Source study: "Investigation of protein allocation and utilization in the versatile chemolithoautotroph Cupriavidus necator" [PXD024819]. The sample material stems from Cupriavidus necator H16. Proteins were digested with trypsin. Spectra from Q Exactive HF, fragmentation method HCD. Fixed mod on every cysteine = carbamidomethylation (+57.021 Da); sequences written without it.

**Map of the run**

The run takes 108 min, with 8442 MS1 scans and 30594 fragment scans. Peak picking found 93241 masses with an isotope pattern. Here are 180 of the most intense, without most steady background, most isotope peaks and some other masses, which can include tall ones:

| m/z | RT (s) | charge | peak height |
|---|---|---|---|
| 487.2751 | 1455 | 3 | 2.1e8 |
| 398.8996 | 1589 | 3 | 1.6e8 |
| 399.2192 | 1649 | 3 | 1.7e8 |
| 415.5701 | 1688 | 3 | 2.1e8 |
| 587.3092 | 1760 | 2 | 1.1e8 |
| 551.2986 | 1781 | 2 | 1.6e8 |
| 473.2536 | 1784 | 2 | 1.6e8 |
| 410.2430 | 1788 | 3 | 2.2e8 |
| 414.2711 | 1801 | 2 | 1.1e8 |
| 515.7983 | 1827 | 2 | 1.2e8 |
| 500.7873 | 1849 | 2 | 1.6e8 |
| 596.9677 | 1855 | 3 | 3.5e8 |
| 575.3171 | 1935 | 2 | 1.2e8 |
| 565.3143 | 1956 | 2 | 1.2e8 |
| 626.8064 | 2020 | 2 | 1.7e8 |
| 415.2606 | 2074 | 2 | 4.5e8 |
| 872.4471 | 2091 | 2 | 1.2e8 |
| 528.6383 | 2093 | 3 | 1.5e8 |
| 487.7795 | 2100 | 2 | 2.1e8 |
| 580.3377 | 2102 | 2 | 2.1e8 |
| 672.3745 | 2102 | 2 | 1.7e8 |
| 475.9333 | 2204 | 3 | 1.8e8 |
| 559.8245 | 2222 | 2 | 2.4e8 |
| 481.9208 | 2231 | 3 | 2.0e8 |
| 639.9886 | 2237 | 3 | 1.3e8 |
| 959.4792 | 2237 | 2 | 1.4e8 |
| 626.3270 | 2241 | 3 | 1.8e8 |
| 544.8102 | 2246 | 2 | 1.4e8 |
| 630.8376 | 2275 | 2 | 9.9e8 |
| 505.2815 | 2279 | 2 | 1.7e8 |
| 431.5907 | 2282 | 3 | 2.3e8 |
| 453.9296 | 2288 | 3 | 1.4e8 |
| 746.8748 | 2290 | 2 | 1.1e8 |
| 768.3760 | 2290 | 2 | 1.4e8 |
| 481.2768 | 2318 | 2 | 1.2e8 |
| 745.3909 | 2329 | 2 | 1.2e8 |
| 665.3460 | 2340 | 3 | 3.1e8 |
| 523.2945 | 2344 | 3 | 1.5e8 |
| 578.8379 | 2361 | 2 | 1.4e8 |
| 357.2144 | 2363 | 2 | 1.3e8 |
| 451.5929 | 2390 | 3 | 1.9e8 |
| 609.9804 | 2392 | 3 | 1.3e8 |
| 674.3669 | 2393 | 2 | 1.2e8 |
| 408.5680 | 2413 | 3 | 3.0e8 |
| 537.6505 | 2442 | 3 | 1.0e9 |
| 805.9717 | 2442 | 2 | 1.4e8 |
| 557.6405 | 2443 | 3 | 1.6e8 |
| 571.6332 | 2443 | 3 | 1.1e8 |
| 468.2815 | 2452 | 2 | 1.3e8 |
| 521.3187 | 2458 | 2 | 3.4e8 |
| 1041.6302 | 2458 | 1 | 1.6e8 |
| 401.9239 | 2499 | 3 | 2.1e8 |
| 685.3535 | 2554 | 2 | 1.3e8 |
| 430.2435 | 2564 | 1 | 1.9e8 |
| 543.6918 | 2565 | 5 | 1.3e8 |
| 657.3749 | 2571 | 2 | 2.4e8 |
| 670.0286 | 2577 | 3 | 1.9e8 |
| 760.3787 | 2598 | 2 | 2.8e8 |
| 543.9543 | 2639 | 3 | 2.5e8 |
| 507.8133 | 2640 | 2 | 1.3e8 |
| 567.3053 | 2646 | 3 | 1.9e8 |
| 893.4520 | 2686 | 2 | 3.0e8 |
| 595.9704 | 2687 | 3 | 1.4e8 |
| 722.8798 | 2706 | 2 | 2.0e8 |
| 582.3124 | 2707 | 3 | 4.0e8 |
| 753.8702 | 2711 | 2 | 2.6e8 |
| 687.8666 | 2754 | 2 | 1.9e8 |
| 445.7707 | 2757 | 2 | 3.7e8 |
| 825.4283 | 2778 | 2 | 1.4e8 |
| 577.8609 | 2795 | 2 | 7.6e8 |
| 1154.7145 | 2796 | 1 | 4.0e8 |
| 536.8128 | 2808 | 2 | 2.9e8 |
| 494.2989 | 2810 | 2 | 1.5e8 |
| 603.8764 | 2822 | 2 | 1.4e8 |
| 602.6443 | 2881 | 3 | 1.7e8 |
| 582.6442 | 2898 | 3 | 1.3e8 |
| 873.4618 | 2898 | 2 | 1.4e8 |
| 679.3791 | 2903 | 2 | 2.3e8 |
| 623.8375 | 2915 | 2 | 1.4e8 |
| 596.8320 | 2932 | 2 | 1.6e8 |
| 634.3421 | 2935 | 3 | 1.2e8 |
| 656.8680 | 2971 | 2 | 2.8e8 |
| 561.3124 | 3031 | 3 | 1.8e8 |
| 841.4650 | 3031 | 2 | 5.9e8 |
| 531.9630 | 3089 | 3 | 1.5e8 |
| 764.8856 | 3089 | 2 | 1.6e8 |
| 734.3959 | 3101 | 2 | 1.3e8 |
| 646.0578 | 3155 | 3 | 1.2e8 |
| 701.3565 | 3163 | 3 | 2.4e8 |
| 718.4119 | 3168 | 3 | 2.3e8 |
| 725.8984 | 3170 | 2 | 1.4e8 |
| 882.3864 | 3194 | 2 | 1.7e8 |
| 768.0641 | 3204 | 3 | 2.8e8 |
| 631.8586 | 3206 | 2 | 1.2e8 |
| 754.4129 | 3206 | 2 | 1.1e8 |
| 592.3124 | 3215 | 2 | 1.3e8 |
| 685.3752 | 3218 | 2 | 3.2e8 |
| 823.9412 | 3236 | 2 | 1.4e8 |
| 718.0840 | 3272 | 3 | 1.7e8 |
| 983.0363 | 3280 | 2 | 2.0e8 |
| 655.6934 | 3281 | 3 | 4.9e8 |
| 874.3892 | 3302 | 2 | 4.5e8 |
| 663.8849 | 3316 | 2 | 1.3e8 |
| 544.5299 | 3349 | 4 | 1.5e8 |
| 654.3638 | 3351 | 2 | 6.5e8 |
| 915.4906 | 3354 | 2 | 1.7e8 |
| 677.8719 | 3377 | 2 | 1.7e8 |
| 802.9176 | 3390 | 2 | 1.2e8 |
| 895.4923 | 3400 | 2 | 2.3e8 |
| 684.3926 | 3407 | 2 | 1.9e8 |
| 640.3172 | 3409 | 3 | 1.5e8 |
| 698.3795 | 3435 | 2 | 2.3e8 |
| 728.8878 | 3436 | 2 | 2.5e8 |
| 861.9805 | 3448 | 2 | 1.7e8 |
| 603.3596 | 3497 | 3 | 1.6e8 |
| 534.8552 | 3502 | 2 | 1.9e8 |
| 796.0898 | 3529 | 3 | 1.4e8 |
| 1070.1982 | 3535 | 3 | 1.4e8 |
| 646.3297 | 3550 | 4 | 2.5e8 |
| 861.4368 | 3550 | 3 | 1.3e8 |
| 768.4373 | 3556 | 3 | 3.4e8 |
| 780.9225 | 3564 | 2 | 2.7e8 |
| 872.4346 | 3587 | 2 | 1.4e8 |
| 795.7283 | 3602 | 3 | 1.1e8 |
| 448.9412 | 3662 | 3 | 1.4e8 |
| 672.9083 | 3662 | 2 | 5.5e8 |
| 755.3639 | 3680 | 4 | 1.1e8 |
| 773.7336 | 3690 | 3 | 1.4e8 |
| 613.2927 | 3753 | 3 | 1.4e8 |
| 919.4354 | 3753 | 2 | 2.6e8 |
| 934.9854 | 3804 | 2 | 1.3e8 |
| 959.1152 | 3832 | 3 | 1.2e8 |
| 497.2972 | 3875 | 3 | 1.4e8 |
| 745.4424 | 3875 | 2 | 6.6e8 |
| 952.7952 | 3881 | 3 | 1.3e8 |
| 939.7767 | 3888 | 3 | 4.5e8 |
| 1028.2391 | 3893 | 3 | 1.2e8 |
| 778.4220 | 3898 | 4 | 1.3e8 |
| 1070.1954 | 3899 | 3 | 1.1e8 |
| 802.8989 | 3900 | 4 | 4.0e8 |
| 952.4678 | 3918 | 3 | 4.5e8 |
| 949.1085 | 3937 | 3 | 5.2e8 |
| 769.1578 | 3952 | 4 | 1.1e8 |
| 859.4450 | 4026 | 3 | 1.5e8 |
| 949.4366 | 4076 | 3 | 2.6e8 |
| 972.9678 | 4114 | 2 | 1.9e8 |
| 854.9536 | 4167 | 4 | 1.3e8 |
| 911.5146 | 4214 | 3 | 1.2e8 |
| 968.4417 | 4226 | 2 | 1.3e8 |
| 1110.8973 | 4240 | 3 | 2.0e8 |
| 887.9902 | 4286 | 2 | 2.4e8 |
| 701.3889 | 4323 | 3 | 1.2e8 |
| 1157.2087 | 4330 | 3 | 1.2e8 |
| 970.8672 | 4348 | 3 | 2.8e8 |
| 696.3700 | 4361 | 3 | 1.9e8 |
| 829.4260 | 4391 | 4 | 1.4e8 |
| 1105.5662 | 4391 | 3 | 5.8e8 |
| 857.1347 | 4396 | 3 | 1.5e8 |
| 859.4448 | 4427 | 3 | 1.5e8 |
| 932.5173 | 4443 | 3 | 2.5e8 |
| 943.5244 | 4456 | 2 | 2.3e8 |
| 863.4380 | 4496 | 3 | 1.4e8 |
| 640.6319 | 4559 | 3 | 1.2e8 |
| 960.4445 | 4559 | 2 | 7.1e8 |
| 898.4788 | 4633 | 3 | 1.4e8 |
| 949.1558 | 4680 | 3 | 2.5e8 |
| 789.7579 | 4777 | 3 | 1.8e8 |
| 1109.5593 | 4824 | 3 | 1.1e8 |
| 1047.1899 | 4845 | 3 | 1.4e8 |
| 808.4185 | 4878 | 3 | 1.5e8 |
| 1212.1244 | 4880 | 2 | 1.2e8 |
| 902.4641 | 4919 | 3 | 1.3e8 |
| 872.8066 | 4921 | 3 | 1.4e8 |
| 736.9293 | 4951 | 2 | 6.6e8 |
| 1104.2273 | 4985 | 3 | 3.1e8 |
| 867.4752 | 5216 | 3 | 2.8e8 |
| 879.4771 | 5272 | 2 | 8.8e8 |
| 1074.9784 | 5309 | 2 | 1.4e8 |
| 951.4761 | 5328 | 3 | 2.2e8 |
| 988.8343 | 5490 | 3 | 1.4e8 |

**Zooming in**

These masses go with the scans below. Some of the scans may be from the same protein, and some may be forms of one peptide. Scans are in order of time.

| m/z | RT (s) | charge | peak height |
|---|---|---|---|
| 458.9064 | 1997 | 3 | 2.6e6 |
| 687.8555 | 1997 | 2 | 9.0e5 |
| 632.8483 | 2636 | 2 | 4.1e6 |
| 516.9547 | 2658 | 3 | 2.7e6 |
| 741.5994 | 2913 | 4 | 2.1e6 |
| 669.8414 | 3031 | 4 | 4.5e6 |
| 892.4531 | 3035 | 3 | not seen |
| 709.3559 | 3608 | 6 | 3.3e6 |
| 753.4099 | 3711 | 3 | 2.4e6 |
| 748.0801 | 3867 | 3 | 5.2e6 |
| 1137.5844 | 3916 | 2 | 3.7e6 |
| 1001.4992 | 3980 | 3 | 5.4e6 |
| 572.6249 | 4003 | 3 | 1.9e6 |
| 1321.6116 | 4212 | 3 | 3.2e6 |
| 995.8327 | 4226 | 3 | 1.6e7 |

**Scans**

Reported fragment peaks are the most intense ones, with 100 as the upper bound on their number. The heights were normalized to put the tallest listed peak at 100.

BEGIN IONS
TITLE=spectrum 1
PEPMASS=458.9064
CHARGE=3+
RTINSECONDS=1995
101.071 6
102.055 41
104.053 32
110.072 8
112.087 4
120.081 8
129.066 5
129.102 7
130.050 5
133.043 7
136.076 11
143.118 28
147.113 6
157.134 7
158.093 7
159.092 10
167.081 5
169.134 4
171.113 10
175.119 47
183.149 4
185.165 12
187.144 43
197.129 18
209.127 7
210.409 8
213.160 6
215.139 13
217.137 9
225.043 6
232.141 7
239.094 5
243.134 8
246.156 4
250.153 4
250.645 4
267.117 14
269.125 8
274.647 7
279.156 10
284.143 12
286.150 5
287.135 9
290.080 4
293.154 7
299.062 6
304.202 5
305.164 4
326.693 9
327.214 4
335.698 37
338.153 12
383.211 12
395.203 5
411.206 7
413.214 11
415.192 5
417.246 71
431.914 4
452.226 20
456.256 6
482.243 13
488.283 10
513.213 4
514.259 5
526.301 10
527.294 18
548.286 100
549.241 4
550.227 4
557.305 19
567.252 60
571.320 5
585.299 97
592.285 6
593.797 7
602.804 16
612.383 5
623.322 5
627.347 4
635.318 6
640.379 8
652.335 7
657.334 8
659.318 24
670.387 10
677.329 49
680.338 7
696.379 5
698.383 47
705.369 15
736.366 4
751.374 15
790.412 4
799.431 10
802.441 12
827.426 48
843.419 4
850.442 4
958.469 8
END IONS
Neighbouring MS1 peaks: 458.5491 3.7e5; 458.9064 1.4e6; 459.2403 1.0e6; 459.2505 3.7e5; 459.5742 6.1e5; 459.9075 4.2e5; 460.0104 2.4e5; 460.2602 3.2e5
First choice: AVREELEMIER
Certainty: confident, 99%
Source protein: HAD family phosphatase (H16_A0174, Q0KF95)
What each peak is:
m/z 102.06: imm. E
m/z 104.05: imm. M
m/z 112.09: imm. R-17
m/z 143.12: a2
m/z 158.09: y1-17
m/z 171.11: b2
m/z 175.12: y1
m/z 209.13: y3(2+)
m/z 215.14: internal EL-28
m/z 243.13: internal EL
m/z 274.65: y4(2+)
m/z 286.15: y2-18
m/z 287.14: y2-17
m/z 293.15: b5(2+)
m/z 327.21: b3
m/z 415.19: internal REE
m/z 417.25: y3
m/z 456.26: b4
m/z 514.26: internal VREE
m/z 548.29: y4
m/z 557.31: a5
m/z 585.30: b5
m/z 592.29: b10-17(2+)
m/z 593.80: y9-18(2+)
m/z 602.80: y9(2+)
m/z 652.34: y10(2+)
m/z 659.32: y5-18
m/z 670.39: a6
m/z 677.33: y5
m/z 698.38: b6
m/z 790.41: y6
m/z 799.43: a7
m/z 827.43: b7
m/z 958.47: b8

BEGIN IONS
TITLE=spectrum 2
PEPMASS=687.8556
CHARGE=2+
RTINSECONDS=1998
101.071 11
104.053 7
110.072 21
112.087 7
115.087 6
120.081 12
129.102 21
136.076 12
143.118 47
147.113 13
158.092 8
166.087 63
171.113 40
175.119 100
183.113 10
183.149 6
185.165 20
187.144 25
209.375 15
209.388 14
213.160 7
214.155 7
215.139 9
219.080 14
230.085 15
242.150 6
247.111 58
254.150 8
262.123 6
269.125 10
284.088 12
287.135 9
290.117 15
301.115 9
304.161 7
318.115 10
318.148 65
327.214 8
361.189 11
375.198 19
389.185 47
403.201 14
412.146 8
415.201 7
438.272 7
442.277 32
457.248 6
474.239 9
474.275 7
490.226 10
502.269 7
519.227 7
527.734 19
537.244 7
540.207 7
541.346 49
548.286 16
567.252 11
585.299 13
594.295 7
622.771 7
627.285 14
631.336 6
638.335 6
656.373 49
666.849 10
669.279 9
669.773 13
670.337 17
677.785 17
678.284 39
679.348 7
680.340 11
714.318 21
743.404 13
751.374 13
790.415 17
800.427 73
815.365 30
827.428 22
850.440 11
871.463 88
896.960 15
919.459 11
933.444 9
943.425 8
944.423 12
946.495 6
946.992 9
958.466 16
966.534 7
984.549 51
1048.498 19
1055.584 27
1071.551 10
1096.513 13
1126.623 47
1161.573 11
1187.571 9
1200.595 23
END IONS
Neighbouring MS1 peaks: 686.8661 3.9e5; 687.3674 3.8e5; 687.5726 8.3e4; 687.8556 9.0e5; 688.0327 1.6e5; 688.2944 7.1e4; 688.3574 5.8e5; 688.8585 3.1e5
Same neutral mass as scan 1, in a different charge state and at about the same time. Shared peaks include that scan's b2, b3, b5, b7, b8, y1, y4 and y6.
First choice: AVREELEMIER
Certainty: confident, 99%
Source protein: HAD family phosphatase (H16_A0174, Q0KF95)
What each peak is:
m/z 104.05: imm. M
m/z 112.09: imm. R-17
m/z 143.12: a2
m/z 158.09: y1-17
m/z 171.11: b2
m/z 175.12: y1
m/z 287.14: y2-17
m/z 304.16: y2
m/z 327.21: b3
m/z 548.29: y4
m/z 585.30: b5
m/z 594.30: y9-17(2+)
m/z 679.35: p-17(2+)
m/z 790.42: y6
m/z 827.43: b7
m/z 919.46: y7
m/z 958.47: b8
m/z 1048.50: y8
m/z 1071.55: b9
m/z 1187.57: y9-17
m/z 1200.60: b10
Probably mixed in: VM[+15.9949]AALAGSDVPVAR, charge 2, m/z 686.87; its peaks: b2 247.11, b3 318.15, b4 389.19, y4 442.28, b5 502.27, y5 541.35, y6 656.37, y7 743.40, y8 800.43, y9 871.46, y10 984.55, y11 1055.58, y12 1126.62

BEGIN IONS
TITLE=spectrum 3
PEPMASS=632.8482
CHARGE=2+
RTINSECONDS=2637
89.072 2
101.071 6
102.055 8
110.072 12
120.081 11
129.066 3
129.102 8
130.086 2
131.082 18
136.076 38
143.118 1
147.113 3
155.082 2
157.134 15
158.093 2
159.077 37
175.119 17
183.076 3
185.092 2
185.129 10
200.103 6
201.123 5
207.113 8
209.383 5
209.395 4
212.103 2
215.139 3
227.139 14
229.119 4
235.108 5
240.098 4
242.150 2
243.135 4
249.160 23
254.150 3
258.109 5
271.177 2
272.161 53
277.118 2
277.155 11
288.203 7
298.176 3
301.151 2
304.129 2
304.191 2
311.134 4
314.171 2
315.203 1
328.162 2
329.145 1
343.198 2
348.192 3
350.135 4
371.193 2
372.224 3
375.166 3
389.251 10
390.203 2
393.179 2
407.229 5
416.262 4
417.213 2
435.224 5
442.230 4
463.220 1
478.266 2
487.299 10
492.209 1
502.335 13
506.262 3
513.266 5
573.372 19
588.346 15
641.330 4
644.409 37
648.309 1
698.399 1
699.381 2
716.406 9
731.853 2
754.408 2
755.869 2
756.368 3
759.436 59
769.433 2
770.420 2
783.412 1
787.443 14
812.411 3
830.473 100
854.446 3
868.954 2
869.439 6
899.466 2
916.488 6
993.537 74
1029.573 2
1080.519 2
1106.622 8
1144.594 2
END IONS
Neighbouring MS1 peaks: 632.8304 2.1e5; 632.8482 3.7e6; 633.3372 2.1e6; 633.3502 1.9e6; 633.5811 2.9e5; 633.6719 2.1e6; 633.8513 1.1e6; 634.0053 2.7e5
First choice: SALYADAALTIR
Certainty: confident, 99%
Source protein: Endoribonuclease YbeY (ybeY, Q0KE95)
What each peak is:
m/z 131.08: a2
m/z 136.08: imm. Y
m/z 158.09: y1-17
m/z 159.08: b2
m/z 175.12: y1
m/z 207.11: internal YA-28
m/z 215.14: internal LT
m/z 235.11: internal YA
m/z 249.16: internal LY-28
m/z 254.15: b3-18
m/z 258.11: internal ADA
m/z 271.18: y2-17
m/z 272.16: b3
m/z 277.16: internal LY
m/z 288.20: y2
m/z 329.15: internal ADAA
m/z 348.19: internal ALY
m/z 350.14: internal YAD
m/z 371.19: internal DAAL
m/z 372.22: y3-17
m/z 389.25: y3
m/z 407.23: y8-17(2+)
m/z 417.21: b4-18
m/z 435.22: b4
m/z 463.22: internal LYAD
m/z 478.27: a5
m/z 502.34: y4
m/z 506.26: b5
m/z 573.37: y5
m/z 644.41: y6
m/z 759.44: y7
m/z 830.47: y8
m/z 993.54: y9
m/z 1106.62: y10
Probably mixed in: AIEQAQIDLEAQTAQLR, charge 3, m/z 633.34; its peaks: b2 185.13, b3 314.17, y3 416.26, b4 442.23, y4 487.30, b5 513.27, y5 588.35, b6 641.33, y6 716.41, b7 754.41, y7 787.44, b8 869.44, y8 916.49, y9 1029.57, y10 1144.59

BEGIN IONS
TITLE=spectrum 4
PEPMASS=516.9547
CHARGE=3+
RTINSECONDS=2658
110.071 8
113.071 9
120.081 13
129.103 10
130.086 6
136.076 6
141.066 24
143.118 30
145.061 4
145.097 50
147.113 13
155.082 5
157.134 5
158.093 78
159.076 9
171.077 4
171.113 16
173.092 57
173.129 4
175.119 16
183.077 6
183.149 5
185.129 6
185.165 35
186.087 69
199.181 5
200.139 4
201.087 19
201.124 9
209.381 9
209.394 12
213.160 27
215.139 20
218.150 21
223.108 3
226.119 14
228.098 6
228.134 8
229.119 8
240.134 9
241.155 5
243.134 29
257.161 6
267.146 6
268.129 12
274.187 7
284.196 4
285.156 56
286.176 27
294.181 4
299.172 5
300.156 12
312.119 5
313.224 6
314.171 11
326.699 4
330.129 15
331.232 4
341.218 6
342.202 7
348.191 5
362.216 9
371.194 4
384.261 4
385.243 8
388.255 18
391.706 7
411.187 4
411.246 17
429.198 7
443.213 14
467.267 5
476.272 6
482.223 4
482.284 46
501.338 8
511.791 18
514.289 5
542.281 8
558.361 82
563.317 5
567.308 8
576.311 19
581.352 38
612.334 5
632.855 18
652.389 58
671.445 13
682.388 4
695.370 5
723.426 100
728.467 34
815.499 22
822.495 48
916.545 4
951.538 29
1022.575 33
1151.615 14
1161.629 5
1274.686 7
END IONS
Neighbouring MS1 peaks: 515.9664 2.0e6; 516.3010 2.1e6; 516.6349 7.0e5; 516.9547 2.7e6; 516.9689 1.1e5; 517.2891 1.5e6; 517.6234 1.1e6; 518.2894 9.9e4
First choice: NAVLEAEVAAVAHVR
Certainty: confident, 99%
Source protein: HAD family phosphatase (H16_A0174, Q0KF95)
What each peak is:
m/z 110.07: imm. H
m/z 143.12: internal AV-28
m/z 158.09: a2
m/z 171.11: internal AV
m/z 173.09: internal EA-28
m/z 175.12: y1
m/z 183.08: internal EA-18
m/z 185.17: internal VL-28
m/z 186.09: b2
m/z 201.09: internal EA
m/z 201.12: internal EV-28
m/z 213.16: internal VL
m/z 215.14: internal LE-28
m/z 229.12: internal EV
m/z 243.13: internal LE
m/z 257.16: a3
m/z 267.15: b3-18
m/z 268.13: b3-17
m/z 274.19: y2
m/z 284.20: internal AVL
m/z 285.16: b3
m/z 300.16: internal AEV
m/z 312.12: internal EAE-18
m/z 314.17: internal LEA
m/z 326.70: y6(2+)
m/z 330.13: internal EAE
m/z 341.22: internal VAAV
m/z 342.20: internal VLE
m/z 362.22: y7(2+)
m/z 371.19: internal AEVA
m/z 411.25: y3
m/z 429.20: internal EAEV
m/z 443.21: internal LEAE
m/z 467.27: y9-18(2+)
m/z 476.27: y9(2+)
m/z 482.28: y4
m/z 511.79: y10(2+)
m/z 567.31: y11-18(2+)
m/z 576.31: y11(2+)
m/z 581.35: y5
m/z 632.86: y12(2+)
m/z 652.39: y6
m/z 682.39: y13(2+)
m/z 723.43: y7
m/z 822.50: y8
m/z 951.54: y9
m/z 1022.58: y10
m/z 1151.62: y11

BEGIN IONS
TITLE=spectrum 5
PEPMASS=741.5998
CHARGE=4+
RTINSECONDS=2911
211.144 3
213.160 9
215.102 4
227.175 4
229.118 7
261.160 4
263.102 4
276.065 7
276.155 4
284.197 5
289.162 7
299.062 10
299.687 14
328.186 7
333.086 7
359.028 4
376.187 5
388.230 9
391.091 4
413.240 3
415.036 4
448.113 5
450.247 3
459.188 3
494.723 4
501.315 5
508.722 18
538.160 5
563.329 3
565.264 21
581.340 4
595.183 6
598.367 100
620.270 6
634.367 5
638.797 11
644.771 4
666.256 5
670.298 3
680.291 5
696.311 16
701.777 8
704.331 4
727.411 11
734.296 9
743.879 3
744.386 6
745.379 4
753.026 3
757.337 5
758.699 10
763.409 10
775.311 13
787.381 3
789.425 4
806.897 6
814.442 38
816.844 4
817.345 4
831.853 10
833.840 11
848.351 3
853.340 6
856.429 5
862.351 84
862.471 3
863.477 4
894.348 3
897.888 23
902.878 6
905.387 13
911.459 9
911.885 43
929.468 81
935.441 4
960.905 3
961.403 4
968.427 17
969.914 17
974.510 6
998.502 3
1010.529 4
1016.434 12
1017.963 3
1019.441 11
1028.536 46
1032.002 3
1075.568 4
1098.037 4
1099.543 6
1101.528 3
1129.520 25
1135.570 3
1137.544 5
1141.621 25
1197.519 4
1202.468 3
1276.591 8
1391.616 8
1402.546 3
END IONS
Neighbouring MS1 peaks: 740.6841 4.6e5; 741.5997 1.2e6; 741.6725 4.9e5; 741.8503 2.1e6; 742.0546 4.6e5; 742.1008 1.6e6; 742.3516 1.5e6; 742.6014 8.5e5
First choice: GHSGRFDCVIFDCDGVLVDSEPIVNR
Certainty: confident, 99%
Source protein: HAD family phosphatase (H16_A0174, Q0KF95)
What each peak is:
m/z 211.14: internal PI
m/z 213.16: internal VI
m/z 215.10: internal VD
m/z 261.16: internal IF
m/z 263.10: internal FD
m/z 276.07: internal DC
m/z 289.16: y2
m/z 299.69: y5(2+)
m/z 328.19: internal LVD
m/z 333.09: internal CDG
m/z 376.19: internal IFD
m/z 388.23: y3
m/z 391.09: internal DCD
m/z 448.11: internal DCDG
m/z 459.19: b8(2+)
m/z 501.32: y4
m/z 508.72: b9(2+)
m/z 538.16: internal FDCD
m/z 565.26: b10(2+)
m/z 581.34: y5-17
m/z 598.37: y5
m/z 638.80: b11(2+)
m/z 696.31: b12(2+)
m/z 727.41: y6
m/z 757.34: b7
m/z 814.44: y7
m/z 833.84: b14(2+)
m/z 853.34: b15-18(2+)
m/z 862.35: b15(2+)
m/z 902.88: b16-18(2+)
m/z 911.46: y8-18
m/z 911.89: b16(2+)
m/z 929.47: y8
m/z 968.43: b17(2+)
m/z 1010.53: y9-18
m/z 1016.43: b9
m/z 1017.96: b18(2+)
m/z 1028.54: y9
m/z 1101.53: a10
m/z 1129.52: b10
m/z 1141.62: y10
m/z 1276.59: b11
m/z 1391.62: b12

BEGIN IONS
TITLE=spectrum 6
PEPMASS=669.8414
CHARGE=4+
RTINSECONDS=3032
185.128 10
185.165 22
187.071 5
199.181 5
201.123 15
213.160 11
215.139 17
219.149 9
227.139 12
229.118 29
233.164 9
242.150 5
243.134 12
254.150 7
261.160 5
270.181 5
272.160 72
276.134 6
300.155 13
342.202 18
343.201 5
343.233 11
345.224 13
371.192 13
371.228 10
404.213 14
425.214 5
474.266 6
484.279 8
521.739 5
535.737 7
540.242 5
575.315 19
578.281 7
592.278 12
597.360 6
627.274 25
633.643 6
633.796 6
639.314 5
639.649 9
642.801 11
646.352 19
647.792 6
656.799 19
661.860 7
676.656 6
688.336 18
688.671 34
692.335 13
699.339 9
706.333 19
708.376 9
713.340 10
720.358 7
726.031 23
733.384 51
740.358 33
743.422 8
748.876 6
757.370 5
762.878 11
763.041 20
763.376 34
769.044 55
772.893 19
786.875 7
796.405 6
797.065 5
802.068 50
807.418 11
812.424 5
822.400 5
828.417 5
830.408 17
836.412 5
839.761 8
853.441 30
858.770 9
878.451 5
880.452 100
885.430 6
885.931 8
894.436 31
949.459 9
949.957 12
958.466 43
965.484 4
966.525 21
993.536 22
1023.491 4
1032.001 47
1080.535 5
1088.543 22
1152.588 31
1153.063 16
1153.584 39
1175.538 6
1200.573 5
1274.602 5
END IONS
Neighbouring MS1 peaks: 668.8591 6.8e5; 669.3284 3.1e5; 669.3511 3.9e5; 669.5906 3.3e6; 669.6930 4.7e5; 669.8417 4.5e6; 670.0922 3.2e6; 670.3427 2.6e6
First choice: TGLVELFQQDEREHIFSATEVAR picked at isotope +1
Certainty: confident, 99%
Source protein: HAD family phosphatase (H16_A0174, Q0KF95)
What each peak is:
m/z 185.17: internal LV-28
m/z 201.12: internal VE-28
m/z 213.16: internal LV
m/z 215.14: internal EL-28
m/z 229.12: internal VE
m/z 233.16: internal LF-28
m/z 243.13: internal EL
m/z 254.15: b3-18
m/z 261.16: internal LF
m/z 270.18: internal GLV
m/z 272.16: b3
m/z 276.13: internal FQ
m/z 300.16: internal EVA
m/z 342.20: internal LVE
m/z 343.23: a4
m/z 345.22: y3
m/z 371.23: b4
m/z 474.27: y4
m/z 575.32: y5
m/z 639.31: y16(3+)
m/z 639.65: y16(3+) iso1
m/z 646.35: y6
m/z 688.34: y17(3+)
m/z 688.67: y17(3+) iso1
m/z 708.38: y12(2+)
m/z 726.03: y18(3+)
m/z 733.38: y7
m/z 769.04: y19(3+)
m/z 772.89: y13(2+)
m/z 802.07: y20(3+)
m/z 830.41: y14(2+)
m/z 839.76: y21(3+)
m/z 858.77: y22(3+)
m/z 880.45: y8
m/z 885.43: y15-18(2+)
m/z 885.93: y15-17(2+)
m/z 894.44: y15(2+)
m/z 949.46: y16-18(2+)
m/z 949.96: y16-17(2+)
m/z 958.47: y16(2+)
m/z 993.54: y9
m/z 1023.49: y17-17(2+)
m/z 1032.00: y17(2+)
m/z 1088.54: y18(2+)
m/z 1153.06: y19(2+)

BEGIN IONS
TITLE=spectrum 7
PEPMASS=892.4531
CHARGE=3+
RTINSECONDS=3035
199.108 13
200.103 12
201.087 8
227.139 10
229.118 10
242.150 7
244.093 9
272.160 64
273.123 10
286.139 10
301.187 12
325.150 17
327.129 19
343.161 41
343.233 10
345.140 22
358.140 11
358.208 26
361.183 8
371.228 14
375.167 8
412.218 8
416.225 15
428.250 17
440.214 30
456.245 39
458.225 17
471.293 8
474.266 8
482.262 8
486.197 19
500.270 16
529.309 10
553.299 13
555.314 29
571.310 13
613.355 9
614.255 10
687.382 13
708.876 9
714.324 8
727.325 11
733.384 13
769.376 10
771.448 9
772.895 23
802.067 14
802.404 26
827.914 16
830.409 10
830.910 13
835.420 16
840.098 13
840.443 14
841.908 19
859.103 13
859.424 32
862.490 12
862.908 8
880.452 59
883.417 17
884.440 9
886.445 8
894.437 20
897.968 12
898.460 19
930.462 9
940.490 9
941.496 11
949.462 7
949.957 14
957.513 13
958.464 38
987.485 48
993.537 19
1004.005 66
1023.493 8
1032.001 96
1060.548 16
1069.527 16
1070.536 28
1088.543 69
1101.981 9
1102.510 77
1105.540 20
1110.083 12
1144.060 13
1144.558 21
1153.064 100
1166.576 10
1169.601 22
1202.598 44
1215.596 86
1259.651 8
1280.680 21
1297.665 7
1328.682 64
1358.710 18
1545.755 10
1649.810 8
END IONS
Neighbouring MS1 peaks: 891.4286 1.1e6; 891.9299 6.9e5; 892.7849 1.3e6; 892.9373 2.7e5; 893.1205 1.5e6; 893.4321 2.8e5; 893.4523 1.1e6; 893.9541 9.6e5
First choice: TGLVELFQQDEREHIFSATEVAR
Certainty: confident, 99%
Source protein: HAD family phosphatase (H16_A0174, Q0KF95)
What each peak is:
m/z 272.16: b3
m/z 343.23: a4
m/z 371.23: b4
m/z 474.27: y4
m/z 482.26: b5-18
m/z 500.27: b5
m/z 613.36: b6
m/z 733.38: y7
m/z 772.90: y13(2+)
m/z 802.07: y20(3+)
m/z 802.40: y20(3+) iso1
m/z 830.41: y14(2+)
m/z 830.91: y14(2+) iso1
m/z 841.91: b14(2+)
m/z 880.45: y8
m/z 886.45: p-18(3+)
m/z 894.44: y15(2+)
m/z 898.46: b15(2+)
m/z 949.46: y16-18(2+)
m/z 949.96: y16-17(2+)
m/z 958.46: y16(2+)
m/z 993.54: y9
m/z 1023.49: y17-17(2+)
m/z 1032.00: y17(2+)
m/z 1088.54: y18(2+)
m/z 1144.06: y19-18(2+)
m/z 1144.56: y19-17(2+)
m/z 1153.06: y19(2+)
m/z 1202.60: y20(2+)
m/z 1215.60: b21(2+)
m/z 1545.76: b13

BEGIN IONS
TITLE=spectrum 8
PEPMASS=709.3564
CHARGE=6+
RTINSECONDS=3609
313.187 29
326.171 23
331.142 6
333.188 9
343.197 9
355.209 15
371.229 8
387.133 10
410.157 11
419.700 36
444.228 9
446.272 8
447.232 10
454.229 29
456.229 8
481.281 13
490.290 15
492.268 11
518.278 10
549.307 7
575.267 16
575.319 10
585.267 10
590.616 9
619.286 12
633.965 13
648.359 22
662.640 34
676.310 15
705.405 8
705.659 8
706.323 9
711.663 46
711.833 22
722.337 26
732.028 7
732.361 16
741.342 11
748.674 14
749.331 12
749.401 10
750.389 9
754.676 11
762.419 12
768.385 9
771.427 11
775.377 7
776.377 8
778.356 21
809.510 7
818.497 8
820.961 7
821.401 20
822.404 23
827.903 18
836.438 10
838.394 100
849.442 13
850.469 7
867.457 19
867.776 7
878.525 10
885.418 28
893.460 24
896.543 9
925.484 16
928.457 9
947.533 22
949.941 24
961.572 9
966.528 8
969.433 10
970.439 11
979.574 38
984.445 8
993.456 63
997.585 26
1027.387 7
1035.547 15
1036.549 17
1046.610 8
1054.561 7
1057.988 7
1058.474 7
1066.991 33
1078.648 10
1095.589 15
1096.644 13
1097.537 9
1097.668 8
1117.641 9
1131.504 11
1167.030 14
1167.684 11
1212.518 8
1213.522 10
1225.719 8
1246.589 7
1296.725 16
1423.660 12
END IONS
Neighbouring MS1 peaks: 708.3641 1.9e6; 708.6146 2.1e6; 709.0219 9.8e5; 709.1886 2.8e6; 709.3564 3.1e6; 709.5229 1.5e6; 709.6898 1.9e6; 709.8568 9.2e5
First choice: IAQMMFVPVLRPVFSTVAEFSEDSERGAGGFGSTGVHHAK picked at isotope +2
Certainty: fairly confident, 90%
Source protein: dUTP diphosphatase (dut, Q0K797)
What each peak is:
m/z 313.19: b3
m/z 331.14: internal AQM
m/z 355.21: y3
m/z 410.16: internal MMF
m/z 444.23: b4
m/z 447.23: y9(2+)
m/z 492.27: y4
m/z 575.27: b5
m/z 590.62: y18(3+)
m/z 648.36: y6
m/z 662.64: y20(3+)
m/z 711.66: y21(3+)
m/z 722.34: b6
m/z 749.40: y7
m/z 754.68: y22(3+)
m/z 778.36: y23(3+)
m/z 821.40: b7
m/z 822.40: b7 iso1
m/z 827.90: y17(2+)
m/z 836.44: y8
m/z 885.42: y18(2+)
m/z 893.46: y9
m/z 949.94: y19(2+)
m/z 984.45: y20-18(2+)
m/z 993.46: y20(2+)
m/z 1057.99: y21-18(2+)
m/z 1058.47: y21-17(2+)
m/z 1066.99: y21(2+)
m/z 1131.50: y22(2+)
m/z 1167.03: y23(2+)

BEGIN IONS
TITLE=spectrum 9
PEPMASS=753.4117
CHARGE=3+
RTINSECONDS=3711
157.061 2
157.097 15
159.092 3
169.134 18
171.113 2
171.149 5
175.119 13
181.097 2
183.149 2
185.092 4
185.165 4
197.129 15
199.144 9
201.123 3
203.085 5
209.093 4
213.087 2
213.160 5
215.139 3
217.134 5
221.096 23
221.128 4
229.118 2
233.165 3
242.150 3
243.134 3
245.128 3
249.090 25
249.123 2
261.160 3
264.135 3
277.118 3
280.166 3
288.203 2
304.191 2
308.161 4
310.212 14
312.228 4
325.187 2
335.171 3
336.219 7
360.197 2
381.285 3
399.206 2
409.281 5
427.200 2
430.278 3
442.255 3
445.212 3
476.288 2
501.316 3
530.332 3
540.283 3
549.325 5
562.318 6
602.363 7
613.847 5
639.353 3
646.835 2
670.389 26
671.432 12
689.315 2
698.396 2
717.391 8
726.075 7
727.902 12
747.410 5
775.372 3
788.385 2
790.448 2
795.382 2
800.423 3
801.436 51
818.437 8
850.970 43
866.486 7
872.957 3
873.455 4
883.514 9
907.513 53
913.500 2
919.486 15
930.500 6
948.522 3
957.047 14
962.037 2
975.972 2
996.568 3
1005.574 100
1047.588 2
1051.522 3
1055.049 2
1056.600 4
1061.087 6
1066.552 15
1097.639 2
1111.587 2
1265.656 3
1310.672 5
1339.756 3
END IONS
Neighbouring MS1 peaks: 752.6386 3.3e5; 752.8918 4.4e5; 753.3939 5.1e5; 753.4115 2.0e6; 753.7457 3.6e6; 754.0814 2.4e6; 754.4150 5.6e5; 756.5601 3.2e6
First choice: M[+15.9949]TPVLVFDIETIPDVAGLRR
Certainty: confident, 99%
Source protein: 3'-5' exonuclease (H16_A2372, Q0K954)
What each peak is:
m/z 169.13: internal PV-28
m/z 171.11: internal VA
m/z 175.12: y1
m/z 185.09: b2-64
m/z 185.17: internal VL-28
m/z 197.13: internal PV
m/z 201.12: internal DI-28
m/z 213.09: internal PD
m/z 213.16: internal VL
m/z 215.14: internal TI
m/z 221.10: a2
m/z 229.12: internal DI
m/z 242.15: internal AGL
m/z 243.13: internal IE
m/z 249.09: b2
m/z 310.21: internal PVL
m/z 312.23: internal VLV
m/z 336.22: y6(2+)
m/z 409.28: internal PVLV
m/z 427.20: b4-18
m/z 442.26: y8(2+)
m/z 445.21: b4
m/z 540.28: b5-18
m/z 549.33: y10(2+)
m/z 613.85: y11(2+)
m/z 639.35: b6-18
m/z 670.39: y12(2+)
m/z 671.43: y6
m/z 727.90: y13(2+)
m/z 747.41: p-18(3+)
m/z 801.44: y14(2+)
m/z 850.97: y15(2+)
m/z 866.49: y8-17
m/z 883.51: y8
m/z 907.51: y16(2+)
m/z 957.05: y17(2+)
m/z 996.57: y18-18(2+)
m/z 1005.57: y18(2+)
m/z 1047.59: y19-17(2+)
m/z 1097.64: y10

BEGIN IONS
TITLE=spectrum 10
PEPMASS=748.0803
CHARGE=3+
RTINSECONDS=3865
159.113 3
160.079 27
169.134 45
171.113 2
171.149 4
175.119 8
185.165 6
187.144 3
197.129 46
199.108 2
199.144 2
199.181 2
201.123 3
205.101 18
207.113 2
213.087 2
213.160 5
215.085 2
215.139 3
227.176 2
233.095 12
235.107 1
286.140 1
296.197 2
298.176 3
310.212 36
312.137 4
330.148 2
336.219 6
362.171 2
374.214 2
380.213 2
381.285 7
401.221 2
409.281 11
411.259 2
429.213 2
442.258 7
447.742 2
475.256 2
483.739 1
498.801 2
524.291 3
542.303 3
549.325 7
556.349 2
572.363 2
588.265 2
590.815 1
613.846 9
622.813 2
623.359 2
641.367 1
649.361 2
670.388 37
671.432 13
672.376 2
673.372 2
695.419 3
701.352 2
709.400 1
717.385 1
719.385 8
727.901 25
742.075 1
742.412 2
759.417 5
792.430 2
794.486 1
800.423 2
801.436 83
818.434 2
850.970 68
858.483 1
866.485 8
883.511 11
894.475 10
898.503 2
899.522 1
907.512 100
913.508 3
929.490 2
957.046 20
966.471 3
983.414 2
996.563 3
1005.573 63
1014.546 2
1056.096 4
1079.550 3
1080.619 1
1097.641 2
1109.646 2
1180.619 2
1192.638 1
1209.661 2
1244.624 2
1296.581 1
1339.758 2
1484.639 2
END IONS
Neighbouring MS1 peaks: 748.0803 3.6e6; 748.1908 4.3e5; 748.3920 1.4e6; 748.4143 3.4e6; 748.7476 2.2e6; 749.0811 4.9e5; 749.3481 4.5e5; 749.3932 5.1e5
Against scan 9, the neutral mass is about 15.99 Da lighter. The peaks in common include that scan's y11(2+), y12(2+), y13(2+), y14(2+), y15(2+), y16(2+), y17(2+) and y18(2+). Moved by the same mass: scan 9's b2 to 233.10, b4 to 429.21.
First choice: MTPVLVFDIETIPDVAGLRR
Certainty: confident, 99%
Source protein: 3'-5' exonuclease (H16_A2372, Q0K954)
What each peak is:
m/z 169.13: internal PV-28
m/z 171.11: internal VA
m/z 175.12: y1
m/z 185.17: internal VL-28
m/z 187.14: internal TI-28
m/z 197.13: internal PV
m/z 199.11: internal TP
m/z 205.10: a2
m/z 213.09: internal PD
m/z 213.16: internal VL
m/z 215.09: b2-18
m/z 215.14: internal TI
m/z 233.10: b2
m/z 286.14: internal DVA
m/z 298.18: internal TPV
m/z 310.21: internal PVL
m/z 312.14: b3-18
m/z 330.15: b3
m/z 336.22: y6(2+)
m/z 362.17: internal VFD
m/z 401.22: a4
m/z 409.28: internal PVLV
m/z 411.26: internal TPVL
m/z 429.21: b4
m/z 442.26: y8(2+)
m/z 475.26: internal LVFD
m/z 498.80: y9(2+)
m/z 524.29: b5-18
m/z 542.30: b5
m/z 549.33: y10(2+)
m/z 556.35: internal PVLVF
m/z 572.36: y5
m/z 613.85: y11(2+)
m/z 623.36: b6-18
m/z 641.37: b6
m/z 670.39: y12(2+)
m/z 671.43: y6
m/z 719.39: y13-17(2+)
m/z 727.90: y13(2+)
m/z 742.08: p-18(3+)
m/z 742.41: p-17(3+)
m/z 792.43: y14-18(2+)
m/z 801.44: y14(2+)
m/z 850.97: y15(2+)
m/z 866.49: y8-17
m/z 883.51: y8
m/z 898.50: y16-18(2+)
m/z 907.51: y16(2+)
m/z 957.05: y17(2+)
m/z 996.56: y18-18(2+)
m/z 1005.57: y18(2+)
m/z 1056.10: y19(2+)
m/z 1080.62: y10-17
m/z 1097.64: y10
m/z 1209.66: y11-17
m/z 1339.76: y12

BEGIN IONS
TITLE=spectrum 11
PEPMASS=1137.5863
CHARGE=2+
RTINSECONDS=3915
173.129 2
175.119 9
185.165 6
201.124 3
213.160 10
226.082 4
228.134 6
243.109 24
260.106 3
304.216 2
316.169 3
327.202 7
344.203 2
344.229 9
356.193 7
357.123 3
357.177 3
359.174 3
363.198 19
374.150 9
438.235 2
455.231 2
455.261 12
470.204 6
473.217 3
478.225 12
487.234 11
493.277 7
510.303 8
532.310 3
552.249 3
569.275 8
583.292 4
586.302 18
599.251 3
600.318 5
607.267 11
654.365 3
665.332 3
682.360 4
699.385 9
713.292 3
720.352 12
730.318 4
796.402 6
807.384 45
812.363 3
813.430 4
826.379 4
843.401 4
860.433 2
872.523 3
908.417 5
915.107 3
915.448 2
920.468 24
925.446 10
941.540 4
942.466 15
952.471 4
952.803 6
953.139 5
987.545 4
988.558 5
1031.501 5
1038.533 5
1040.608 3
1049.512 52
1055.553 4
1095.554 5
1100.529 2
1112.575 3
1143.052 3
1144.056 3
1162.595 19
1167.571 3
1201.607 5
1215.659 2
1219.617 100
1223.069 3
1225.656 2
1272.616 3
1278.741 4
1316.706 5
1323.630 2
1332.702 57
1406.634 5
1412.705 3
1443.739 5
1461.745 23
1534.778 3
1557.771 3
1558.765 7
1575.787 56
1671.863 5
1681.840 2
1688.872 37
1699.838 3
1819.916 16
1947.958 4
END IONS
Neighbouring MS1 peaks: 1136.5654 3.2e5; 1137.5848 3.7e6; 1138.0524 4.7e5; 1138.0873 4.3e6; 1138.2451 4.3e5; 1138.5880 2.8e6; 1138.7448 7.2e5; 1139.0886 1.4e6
First choice: VLNQMLNELGIEISLEDSTR
Certainty: confident, 99%
Source protein: HAD family phosphatase (H16_A0174, Q0KF95)
What each peak is:
m/z 173.13: internal IS-28
m/z 175.12: y1
m/z 185.17: a2
m/z 201.12: internal IS
m/z 213.16: b2
m/z 228.13: internal LN
m/z 243.11: internal NQ
m/z 260.11: internal QM
m/z 327.20: b3
m/z 356.19: internal LNQ
m/z 357.18: internal LNE
m/z 359.17: internal MLN
m/z 363.20: y3
m/z 374.15: internal NQM
m/z 438.24: b4-17
m/z 455.26: b4
m/z 478.23: y4
m/z 487.23: internal LNQM
m/z 569.28: b5-17
m/z 586.30: b5
m/z 607.27: y5
m/z 682.36: b6-17
m/z 699.39: b6
m/z 720.35: y6
m/z 796.40: b7-17
m/z 807.38: y7
m/z 813.43: b7
m/z 920.47: y8
m/z 925.45: b8-17
m/z 942.47: b8
m/z 1031.50: y18(2+)
m/z 1038.53: b9-17
m/z 1049.51: y9
m/z 1055.55: b9
m/z 1095.55: b10-17
m/z 1112.58: b10
m/z 1162.60: y10
m/z 1201.61: y11-18
m/z 1219.62: y11
m/z 1225.66: b11
m/z 1332.70: y12
m/z 1443.74: y13-18
m/z 1461.75: y13
m/z 1557.77: y14-18
m/z 1558.77: y14-17
m/z 1575.79: y14
m/z 1688.87: y15
m/z 1819.92: y16
m/z 1947.96: y17

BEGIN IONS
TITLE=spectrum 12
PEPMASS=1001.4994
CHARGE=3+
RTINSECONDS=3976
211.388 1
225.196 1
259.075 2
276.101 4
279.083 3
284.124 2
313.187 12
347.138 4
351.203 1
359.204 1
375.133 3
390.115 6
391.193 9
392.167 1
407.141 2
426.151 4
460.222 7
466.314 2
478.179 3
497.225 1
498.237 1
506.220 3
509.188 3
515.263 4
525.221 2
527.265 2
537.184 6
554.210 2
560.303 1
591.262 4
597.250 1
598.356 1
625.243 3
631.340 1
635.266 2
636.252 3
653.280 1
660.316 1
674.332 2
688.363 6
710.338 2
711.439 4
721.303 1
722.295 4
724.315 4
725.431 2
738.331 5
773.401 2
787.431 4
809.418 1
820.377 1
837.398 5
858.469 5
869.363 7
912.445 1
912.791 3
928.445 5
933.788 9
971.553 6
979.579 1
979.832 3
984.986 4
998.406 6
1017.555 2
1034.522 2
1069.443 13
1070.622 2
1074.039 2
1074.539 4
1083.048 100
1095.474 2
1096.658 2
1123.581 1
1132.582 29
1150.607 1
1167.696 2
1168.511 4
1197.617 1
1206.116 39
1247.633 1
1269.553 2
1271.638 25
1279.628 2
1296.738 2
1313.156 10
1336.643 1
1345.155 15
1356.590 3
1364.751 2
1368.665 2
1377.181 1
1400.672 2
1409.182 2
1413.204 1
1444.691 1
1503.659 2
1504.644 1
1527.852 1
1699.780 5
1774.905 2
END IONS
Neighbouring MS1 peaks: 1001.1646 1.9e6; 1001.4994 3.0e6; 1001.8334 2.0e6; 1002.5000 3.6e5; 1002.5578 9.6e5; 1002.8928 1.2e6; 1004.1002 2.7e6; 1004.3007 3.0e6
First choice: IAQM[+15.9949]MFVPVLRPVFSTVAEFSEDSER picked at isotope +1
Certainty: confident, 98%
Source protein: dUTP diphosphatase (dut, Q0K797)
What each peak is:
m/z 276.10: internal QM[+15.9949]
m/z 279.08: internal M[+15.9949]M
m/z 313.19: b3
m/z 347.14: internal AQM[+15.9949]
m/z 391.19: y3
m/z 407.14: internal QM[+15.9949]M
m/z 426.15: internal M[+15.9949]MF
m/z 460.22: b4
m/z 466.31: internal PVLR
m/z 478.18: internal AQM[+15.9949]M
m/z 506.22: y4
m/z 525.22: internal M[+15.9949]MFV
m/z 527.27: b5-64
m/z 554.21: internal QM[+15.9949]MF
m/z 591.26: b5
m/z 631.34: internal PVFSTV
m/z 635.27: y5
m/z 674.33: b6-64
m/z 710.34: a6
m/z 721.30: b6-17
m/z 722.30: y6
m/z 738.33: b6
m/z 773.40: b7-64
m/z 820.38: b7-17
m/z 837.40: b7
m/z 869.36: y7
m/z 928.45: y16(2+)
m/z 979.83: p-64(3+)
m/z 984.99: y17(2+)
m/z 998.41: y8
m/z 1034.52: y18(2+)
m/z 1069.44: y9
m/z 1074.04: y19-18(2+)
m/z 1074.54: y19-17(2+)
m/z 1083.05: y19(2+)
m/z 1123.58: y20-18(2+)
m/z 1132.58: y20(2+)
m/z 1168.51: y10
m/z 1206.12: y21(2+)
m/z 1269.55: y11
m/z 1271.64: y22(2+)
m/z 1313.16: y23-64(2+)
m/z 1336.64: y23-17(2+)
m/z 1345.16: y23(2+)
m/z 1356.59: y12
m/z 1377.18: y24-64(2+)
m/z 1400.67: y24-17(2+)
m/z 1409.18: y24(2+)
m/z 1444.69: y25(2+)
m/z 1503.66: y13
m/z 1699.78: y15

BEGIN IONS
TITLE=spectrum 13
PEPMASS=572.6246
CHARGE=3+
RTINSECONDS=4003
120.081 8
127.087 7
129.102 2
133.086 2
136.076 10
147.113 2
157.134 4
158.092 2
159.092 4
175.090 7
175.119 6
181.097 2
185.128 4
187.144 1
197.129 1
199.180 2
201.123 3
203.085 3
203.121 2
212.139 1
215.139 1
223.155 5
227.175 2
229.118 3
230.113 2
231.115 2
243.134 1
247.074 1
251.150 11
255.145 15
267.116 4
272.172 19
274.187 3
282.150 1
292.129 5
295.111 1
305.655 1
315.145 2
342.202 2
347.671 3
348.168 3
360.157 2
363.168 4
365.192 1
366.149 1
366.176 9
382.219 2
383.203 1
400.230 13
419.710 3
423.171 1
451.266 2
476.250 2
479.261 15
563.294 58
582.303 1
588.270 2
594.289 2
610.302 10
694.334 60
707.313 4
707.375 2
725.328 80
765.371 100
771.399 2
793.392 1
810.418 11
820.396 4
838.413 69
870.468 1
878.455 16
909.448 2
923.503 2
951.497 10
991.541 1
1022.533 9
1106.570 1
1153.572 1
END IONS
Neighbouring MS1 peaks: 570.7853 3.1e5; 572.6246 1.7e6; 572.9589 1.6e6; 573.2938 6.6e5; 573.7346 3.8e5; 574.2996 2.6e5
First choice: HLDLMDLLAMYQPR
Certainty: confident, 99%
Source protein: 3'-5' exonuclease (H16_A2372, Q0K954)
What each peak is:
m/z 136.08: imm. Y
m/z 157.13: internal LA-28
m/z 158.09: y1-17
m/z 175.09: internal AM-28
m/z 175.12: y1
m/z 185.13: internal LA
m/z 199.18: internal LL-28
m/z 201.12: internal LD-28
m/z 203.09: internal AM
m/z 223.16: a2
m/z 227.18: internal LL
m/z 229.12: internal LD
m/z 247.07: internal MD
m/z 251.15: b2
m/z 255.15: y2-17
m/z 267.12: internal MY-28
m/z 272.17: y2
m/z 282.15: y4(2+)
m/z 292.13: internal YQ
m/z 295.11: internal MY
m/z 305.66: b5(2+)
m/z 342.20: internal LDL
m/z 347.67: y5(2+)
m/z 348.17: b3-18
m/z 360.16: internal DLM
m/z 363.17: b6(2+)
m/z 366.15: internal AMY
m/z 366.18: b3
m/z 382.22: y3-18
m/z 383.20: y3-17
m/z 400.23: y3
m/z 419.71: b7(2+)
m/z 423.17: internal MYQ
m/z 451.27: a4
m/z 476.25: b8(2+)
m/z 479.26: b4
m/z 563.29: y4
m/z 582.30: a5
m/z 610.30: b5
m/z 694.33: y5
m/z 707.31: b6-18
m/z 725.33: b6
m/z 765.37: y6
m/z 810.42: a7
m/z 820.40: b7-18
m/z 838.41: b7
m/z 878.46: y7
m/z 923.50: a8
m/z 951.50: b8
m/z 991.54: y8
m/z 1022.53: b9
m/z 1106.57: y9
m/z 1153.57: b10

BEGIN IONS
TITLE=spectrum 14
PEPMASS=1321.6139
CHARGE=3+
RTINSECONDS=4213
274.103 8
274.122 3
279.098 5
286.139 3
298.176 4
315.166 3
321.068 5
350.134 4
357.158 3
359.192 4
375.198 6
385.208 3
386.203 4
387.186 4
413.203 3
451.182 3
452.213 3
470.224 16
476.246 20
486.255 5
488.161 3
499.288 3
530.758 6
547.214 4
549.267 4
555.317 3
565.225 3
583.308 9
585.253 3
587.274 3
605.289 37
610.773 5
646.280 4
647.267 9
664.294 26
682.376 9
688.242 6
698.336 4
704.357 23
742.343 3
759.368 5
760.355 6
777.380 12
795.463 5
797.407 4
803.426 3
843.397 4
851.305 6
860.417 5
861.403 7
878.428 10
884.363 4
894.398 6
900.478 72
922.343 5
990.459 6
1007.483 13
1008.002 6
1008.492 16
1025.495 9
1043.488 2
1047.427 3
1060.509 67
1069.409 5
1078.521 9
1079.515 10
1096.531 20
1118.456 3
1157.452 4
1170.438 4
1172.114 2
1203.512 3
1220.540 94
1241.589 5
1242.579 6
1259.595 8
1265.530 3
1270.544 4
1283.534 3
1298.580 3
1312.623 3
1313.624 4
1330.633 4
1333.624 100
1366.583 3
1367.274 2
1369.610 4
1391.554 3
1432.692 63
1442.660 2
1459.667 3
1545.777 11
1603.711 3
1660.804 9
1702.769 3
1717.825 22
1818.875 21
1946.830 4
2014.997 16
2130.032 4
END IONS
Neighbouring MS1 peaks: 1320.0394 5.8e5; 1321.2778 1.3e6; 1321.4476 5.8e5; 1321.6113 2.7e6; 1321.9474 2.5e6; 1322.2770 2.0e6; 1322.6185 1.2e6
First choice: DYATNVLTFAYAENEEDPVTGDIVLCCPVVETEAR picked at isotope +2
Certainty: confident, 99%
Source protein: Endoribonuclease YbeY (ybeY, Q0KE95)
What each peak is:
m/z 274.10: internal TGD
m/z 274.12: internal LC
m/z 279.10: b2
m/z 286.14: internal GDI
m/z 298.18: internal PVT
m/z 315.17: internal TNV
m/z 321.07: internal CC
m/z 350.13: b3
m/z 357.16: internal CPV
m/z 375.20: y3
m/z 385.21: internal GDIV
m/z 386.20: internal ATNV
m/z 387.19: internal TGDI
m/z 413.20: internal DPVT
m/z 451.18: b4
m/z 470.22: internal PVTGD
m/z 476.25: y4
m/z 488.16: internal NEED
m/z 530.76: y9(2+)
m/z 547.21: b5-18
m/z 565.23: b5
m/z 583.31: internal PVTGDI
m/z 587.27: y5-18
m/z 605.29: y5
m/z 610.77: y10(2+)
m/z 646.28: b6-18
m/z 647.27: b6-17
m/z 664.29: b6
m/z 704.36: y6
m/z 759.37: b7-18
m/z 760.36: b7-17
m/z 777.38: b7
m/z 803.43: y7
m/z 860.42: b8-18
m/z 861.40: b8-17
m/z 878.43: b8
m/z 900.48: y8
m/z 1007.48: b9-18
m/z 1008.00: y18(2+)
m/z 1008.49: b9-18 iso1
m/z 1025.50: b9
m/z 1043.49: y9-17
m/z 1060.51: y9
m/z 1078.52: b10-18
m/z 1079.52: b10-18 iso1
m/z 1096.53: b10
m/z 1203.51: y10-17
m/z 1220.54: y10
m/z 1241.59: b11-18
m/z 1242.58: b11-17
m/z 1259.60: b11
m/z 1312.62: b12-18
m/z 1313.62: b12-18 iso1
m/z 1330.63: b12
m/z 1333.62: y11
m/z 1432.69: y12
m/z 1442.66: b13-17
m/z 1459.67: b13
m/z 1545.78: y13
m/z 1660.80: y14
m/z 1702.77: b15
m/z 1717.83: y15
m/z 1818.88: y16
m/z 1946.83: b17
m/z 2015.00: y18
m/z 2130.03: y19

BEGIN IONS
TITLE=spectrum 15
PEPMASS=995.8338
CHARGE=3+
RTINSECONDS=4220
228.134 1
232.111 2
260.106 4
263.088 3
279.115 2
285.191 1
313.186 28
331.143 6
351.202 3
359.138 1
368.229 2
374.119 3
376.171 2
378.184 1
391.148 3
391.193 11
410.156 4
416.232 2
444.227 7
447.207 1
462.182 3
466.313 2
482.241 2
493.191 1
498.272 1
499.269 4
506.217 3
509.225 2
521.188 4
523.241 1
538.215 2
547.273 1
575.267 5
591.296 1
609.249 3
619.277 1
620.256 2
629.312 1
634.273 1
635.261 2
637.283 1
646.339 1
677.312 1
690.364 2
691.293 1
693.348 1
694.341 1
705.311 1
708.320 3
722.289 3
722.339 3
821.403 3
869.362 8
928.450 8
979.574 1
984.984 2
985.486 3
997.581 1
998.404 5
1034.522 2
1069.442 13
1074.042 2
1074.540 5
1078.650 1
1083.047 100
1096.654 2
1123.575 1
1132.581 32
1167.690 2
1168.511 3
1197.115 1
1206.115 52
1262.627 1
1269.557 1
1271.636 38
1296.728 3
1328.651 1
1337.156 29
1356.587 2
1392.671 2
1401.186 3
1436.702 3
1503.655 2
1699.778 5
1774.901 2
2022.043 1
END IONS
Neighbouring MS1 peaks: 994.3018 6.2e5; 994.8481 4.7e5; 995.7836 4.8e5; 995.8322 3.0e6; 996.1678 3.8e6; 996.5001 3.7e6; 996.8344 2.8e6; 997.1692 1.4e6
First choice: IAQMMFVPVLRPVFSTVAEFSEDSER
Certainty: confident, 99%
Source protein: dUTP diphosphatase (dut, Q0K797)
What each peak is:
m/z 232.11: internal QM-28
m/z 260.11: internal QM
m/z 263.09: internal MM
m/z 279.12: internal MF
m/z 285.19: a3
m/z 313.19: b3
m/z 331.14: internal AQM
m/z 378.18: internal MFV
m/z 391.15: internal QMM
m/z 391.19: y3
m/z 410.16: internal MMF
m/z 416.23: a4
m/z 444.23: b4
m/z 462.18: internal AQMM
m/z 466.31: internal PVLR
m/z 493.19: internal EFSE
m/z 506.22: y4
m/z 509.23: internal MMFV
m/z 538.22: internal QMMF
m/z 547.27: a5
m/z 575.27: b5
m/z 635.26: y5
m/z 694.34: a6
m/z 705.31: b6-17
m/z 722.29: y6
m/z 722.34: b6
m/z 821.40: b7
m/z 869.36: y7
m/z 928.45: y16(2+)
m/z 984.98: y17(2+)
m/z 985.49: y17(2+) iso1
m/z 998.40: y8
m/z 1034.52: y18(2+)
m/z 1069.44: y9
m/z 1074.04: y19-18(2+)
m/z 1074.54: y19-17(2+)
m/z 1083.05: y19(2+)
m/z 1168.51: y10
m/z 1197.12: y21-18(2+)
m/z 1206.12: y21(2+)
m/z 1262.63: y22-18(2+)
m/z 1269.56: y11
m/z 1271.64: y22(2+)
m/z 1328.65: y23-17(2+)
m/z 1337.16: y23(2+)
m/z 1356.59: y12
m/z 1392.67: y24-17(2+)
m/z 1401.19: y24(2+)
m/z 1436.70: y25(2+)
m/z 1503.66: y13
m/z 1699.78: y15

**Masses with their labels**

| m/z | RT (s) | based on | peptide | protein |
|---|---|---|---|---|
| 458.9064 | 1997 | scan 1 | AVREELEMIER | HAD family phosphatase (Q0KF95) |
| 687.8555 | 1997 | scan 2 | AVREELEMIER | HAD family phosphatase (Q0KF95) |
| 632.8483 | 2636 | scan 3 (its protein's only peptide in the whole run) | SALYADAALTIR | ybeY (rests on one peptide) |
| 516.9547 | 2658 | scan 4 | NAVLEAEVAAVAHVR | HAD family phosphatase (Q0KF95) |
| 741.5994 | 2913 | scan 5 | GHSGRFDCVIFDCDGVLVDSEPIVNR | HAD family phosphatase (Q0KF95) |
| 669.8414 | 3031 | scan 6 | TGLVELFQQDEREHIFSATEVAR picked at isotope +1 | HAD family phosphatase (Q0KF95) |
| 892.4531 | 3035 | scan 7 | TGLVELFQQDEREHIFSATEVAR | HAD family phosphatase (Q0KF95) |
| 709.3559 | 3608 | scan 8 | IAQMMFVPVLRPVFSTVAEFSEDSERGAGGFGSTGVHHAK picked at isotope +2 | dut |
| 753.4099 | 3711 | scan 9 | M[+15.9949]TPVLVFDIETIPDVAGLRR | 3'-5' exonuclease (Q0K954) |
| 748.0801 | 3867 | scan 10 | MTPVLVFDIETIPDVAGLRR | 3'-5' exonuclease (Q0K954) |
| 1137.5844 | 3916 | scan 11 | VLNQMLNELGIEISLEDSTR | HAD family phosphatase (Q0KF95) |
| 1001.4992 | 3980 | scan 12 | IAQM[+15.9949]MFVPVLRPVFSTVAEFSEDSER picked at isotope +1 | dut |
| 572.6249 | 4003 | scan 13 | HLDLMDLLAMYQPR | 3'-5' exonuclease (Q0K954) |
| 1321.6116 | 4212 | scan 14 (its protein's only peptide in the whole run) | DYATNVLTFAYAENEEDPVTGDIVLCCPVVETEAR picked at isotope +2 | ybeY (rests on one peptide) |
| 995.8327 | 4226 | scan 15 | IAQMMFVPVLRPVFSTVAEFSEDSER | dut |

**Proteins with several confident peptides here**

- Scans 1, 2, 4, 5, 6, 7 and 11: 5 peptides of HAD family phosphatase (H16_A0174, Q0KF95). These scans cover residues 7-52, 58-68, 87-101 and 132-154 of its 228 residues.
- Scans 3 and 14: 2 peptides of Endoribonuclease YbeY (ybeY, Q0KE95). These scans cover residues 77-88 and 106-140 of its 198 residues.
- Scans 8, 12 and 15: 2 peptides of dUTP diphosphatase (dut, Q0K797). These scans cover residues 124-163 of its 166 residues.
- Scans 9, 10 and 13: 2 peptides of 3'-5' exonuclease (H16_A2372, Q0K954). These scans cover residues 1-20 and 159-172 of its 278 residues.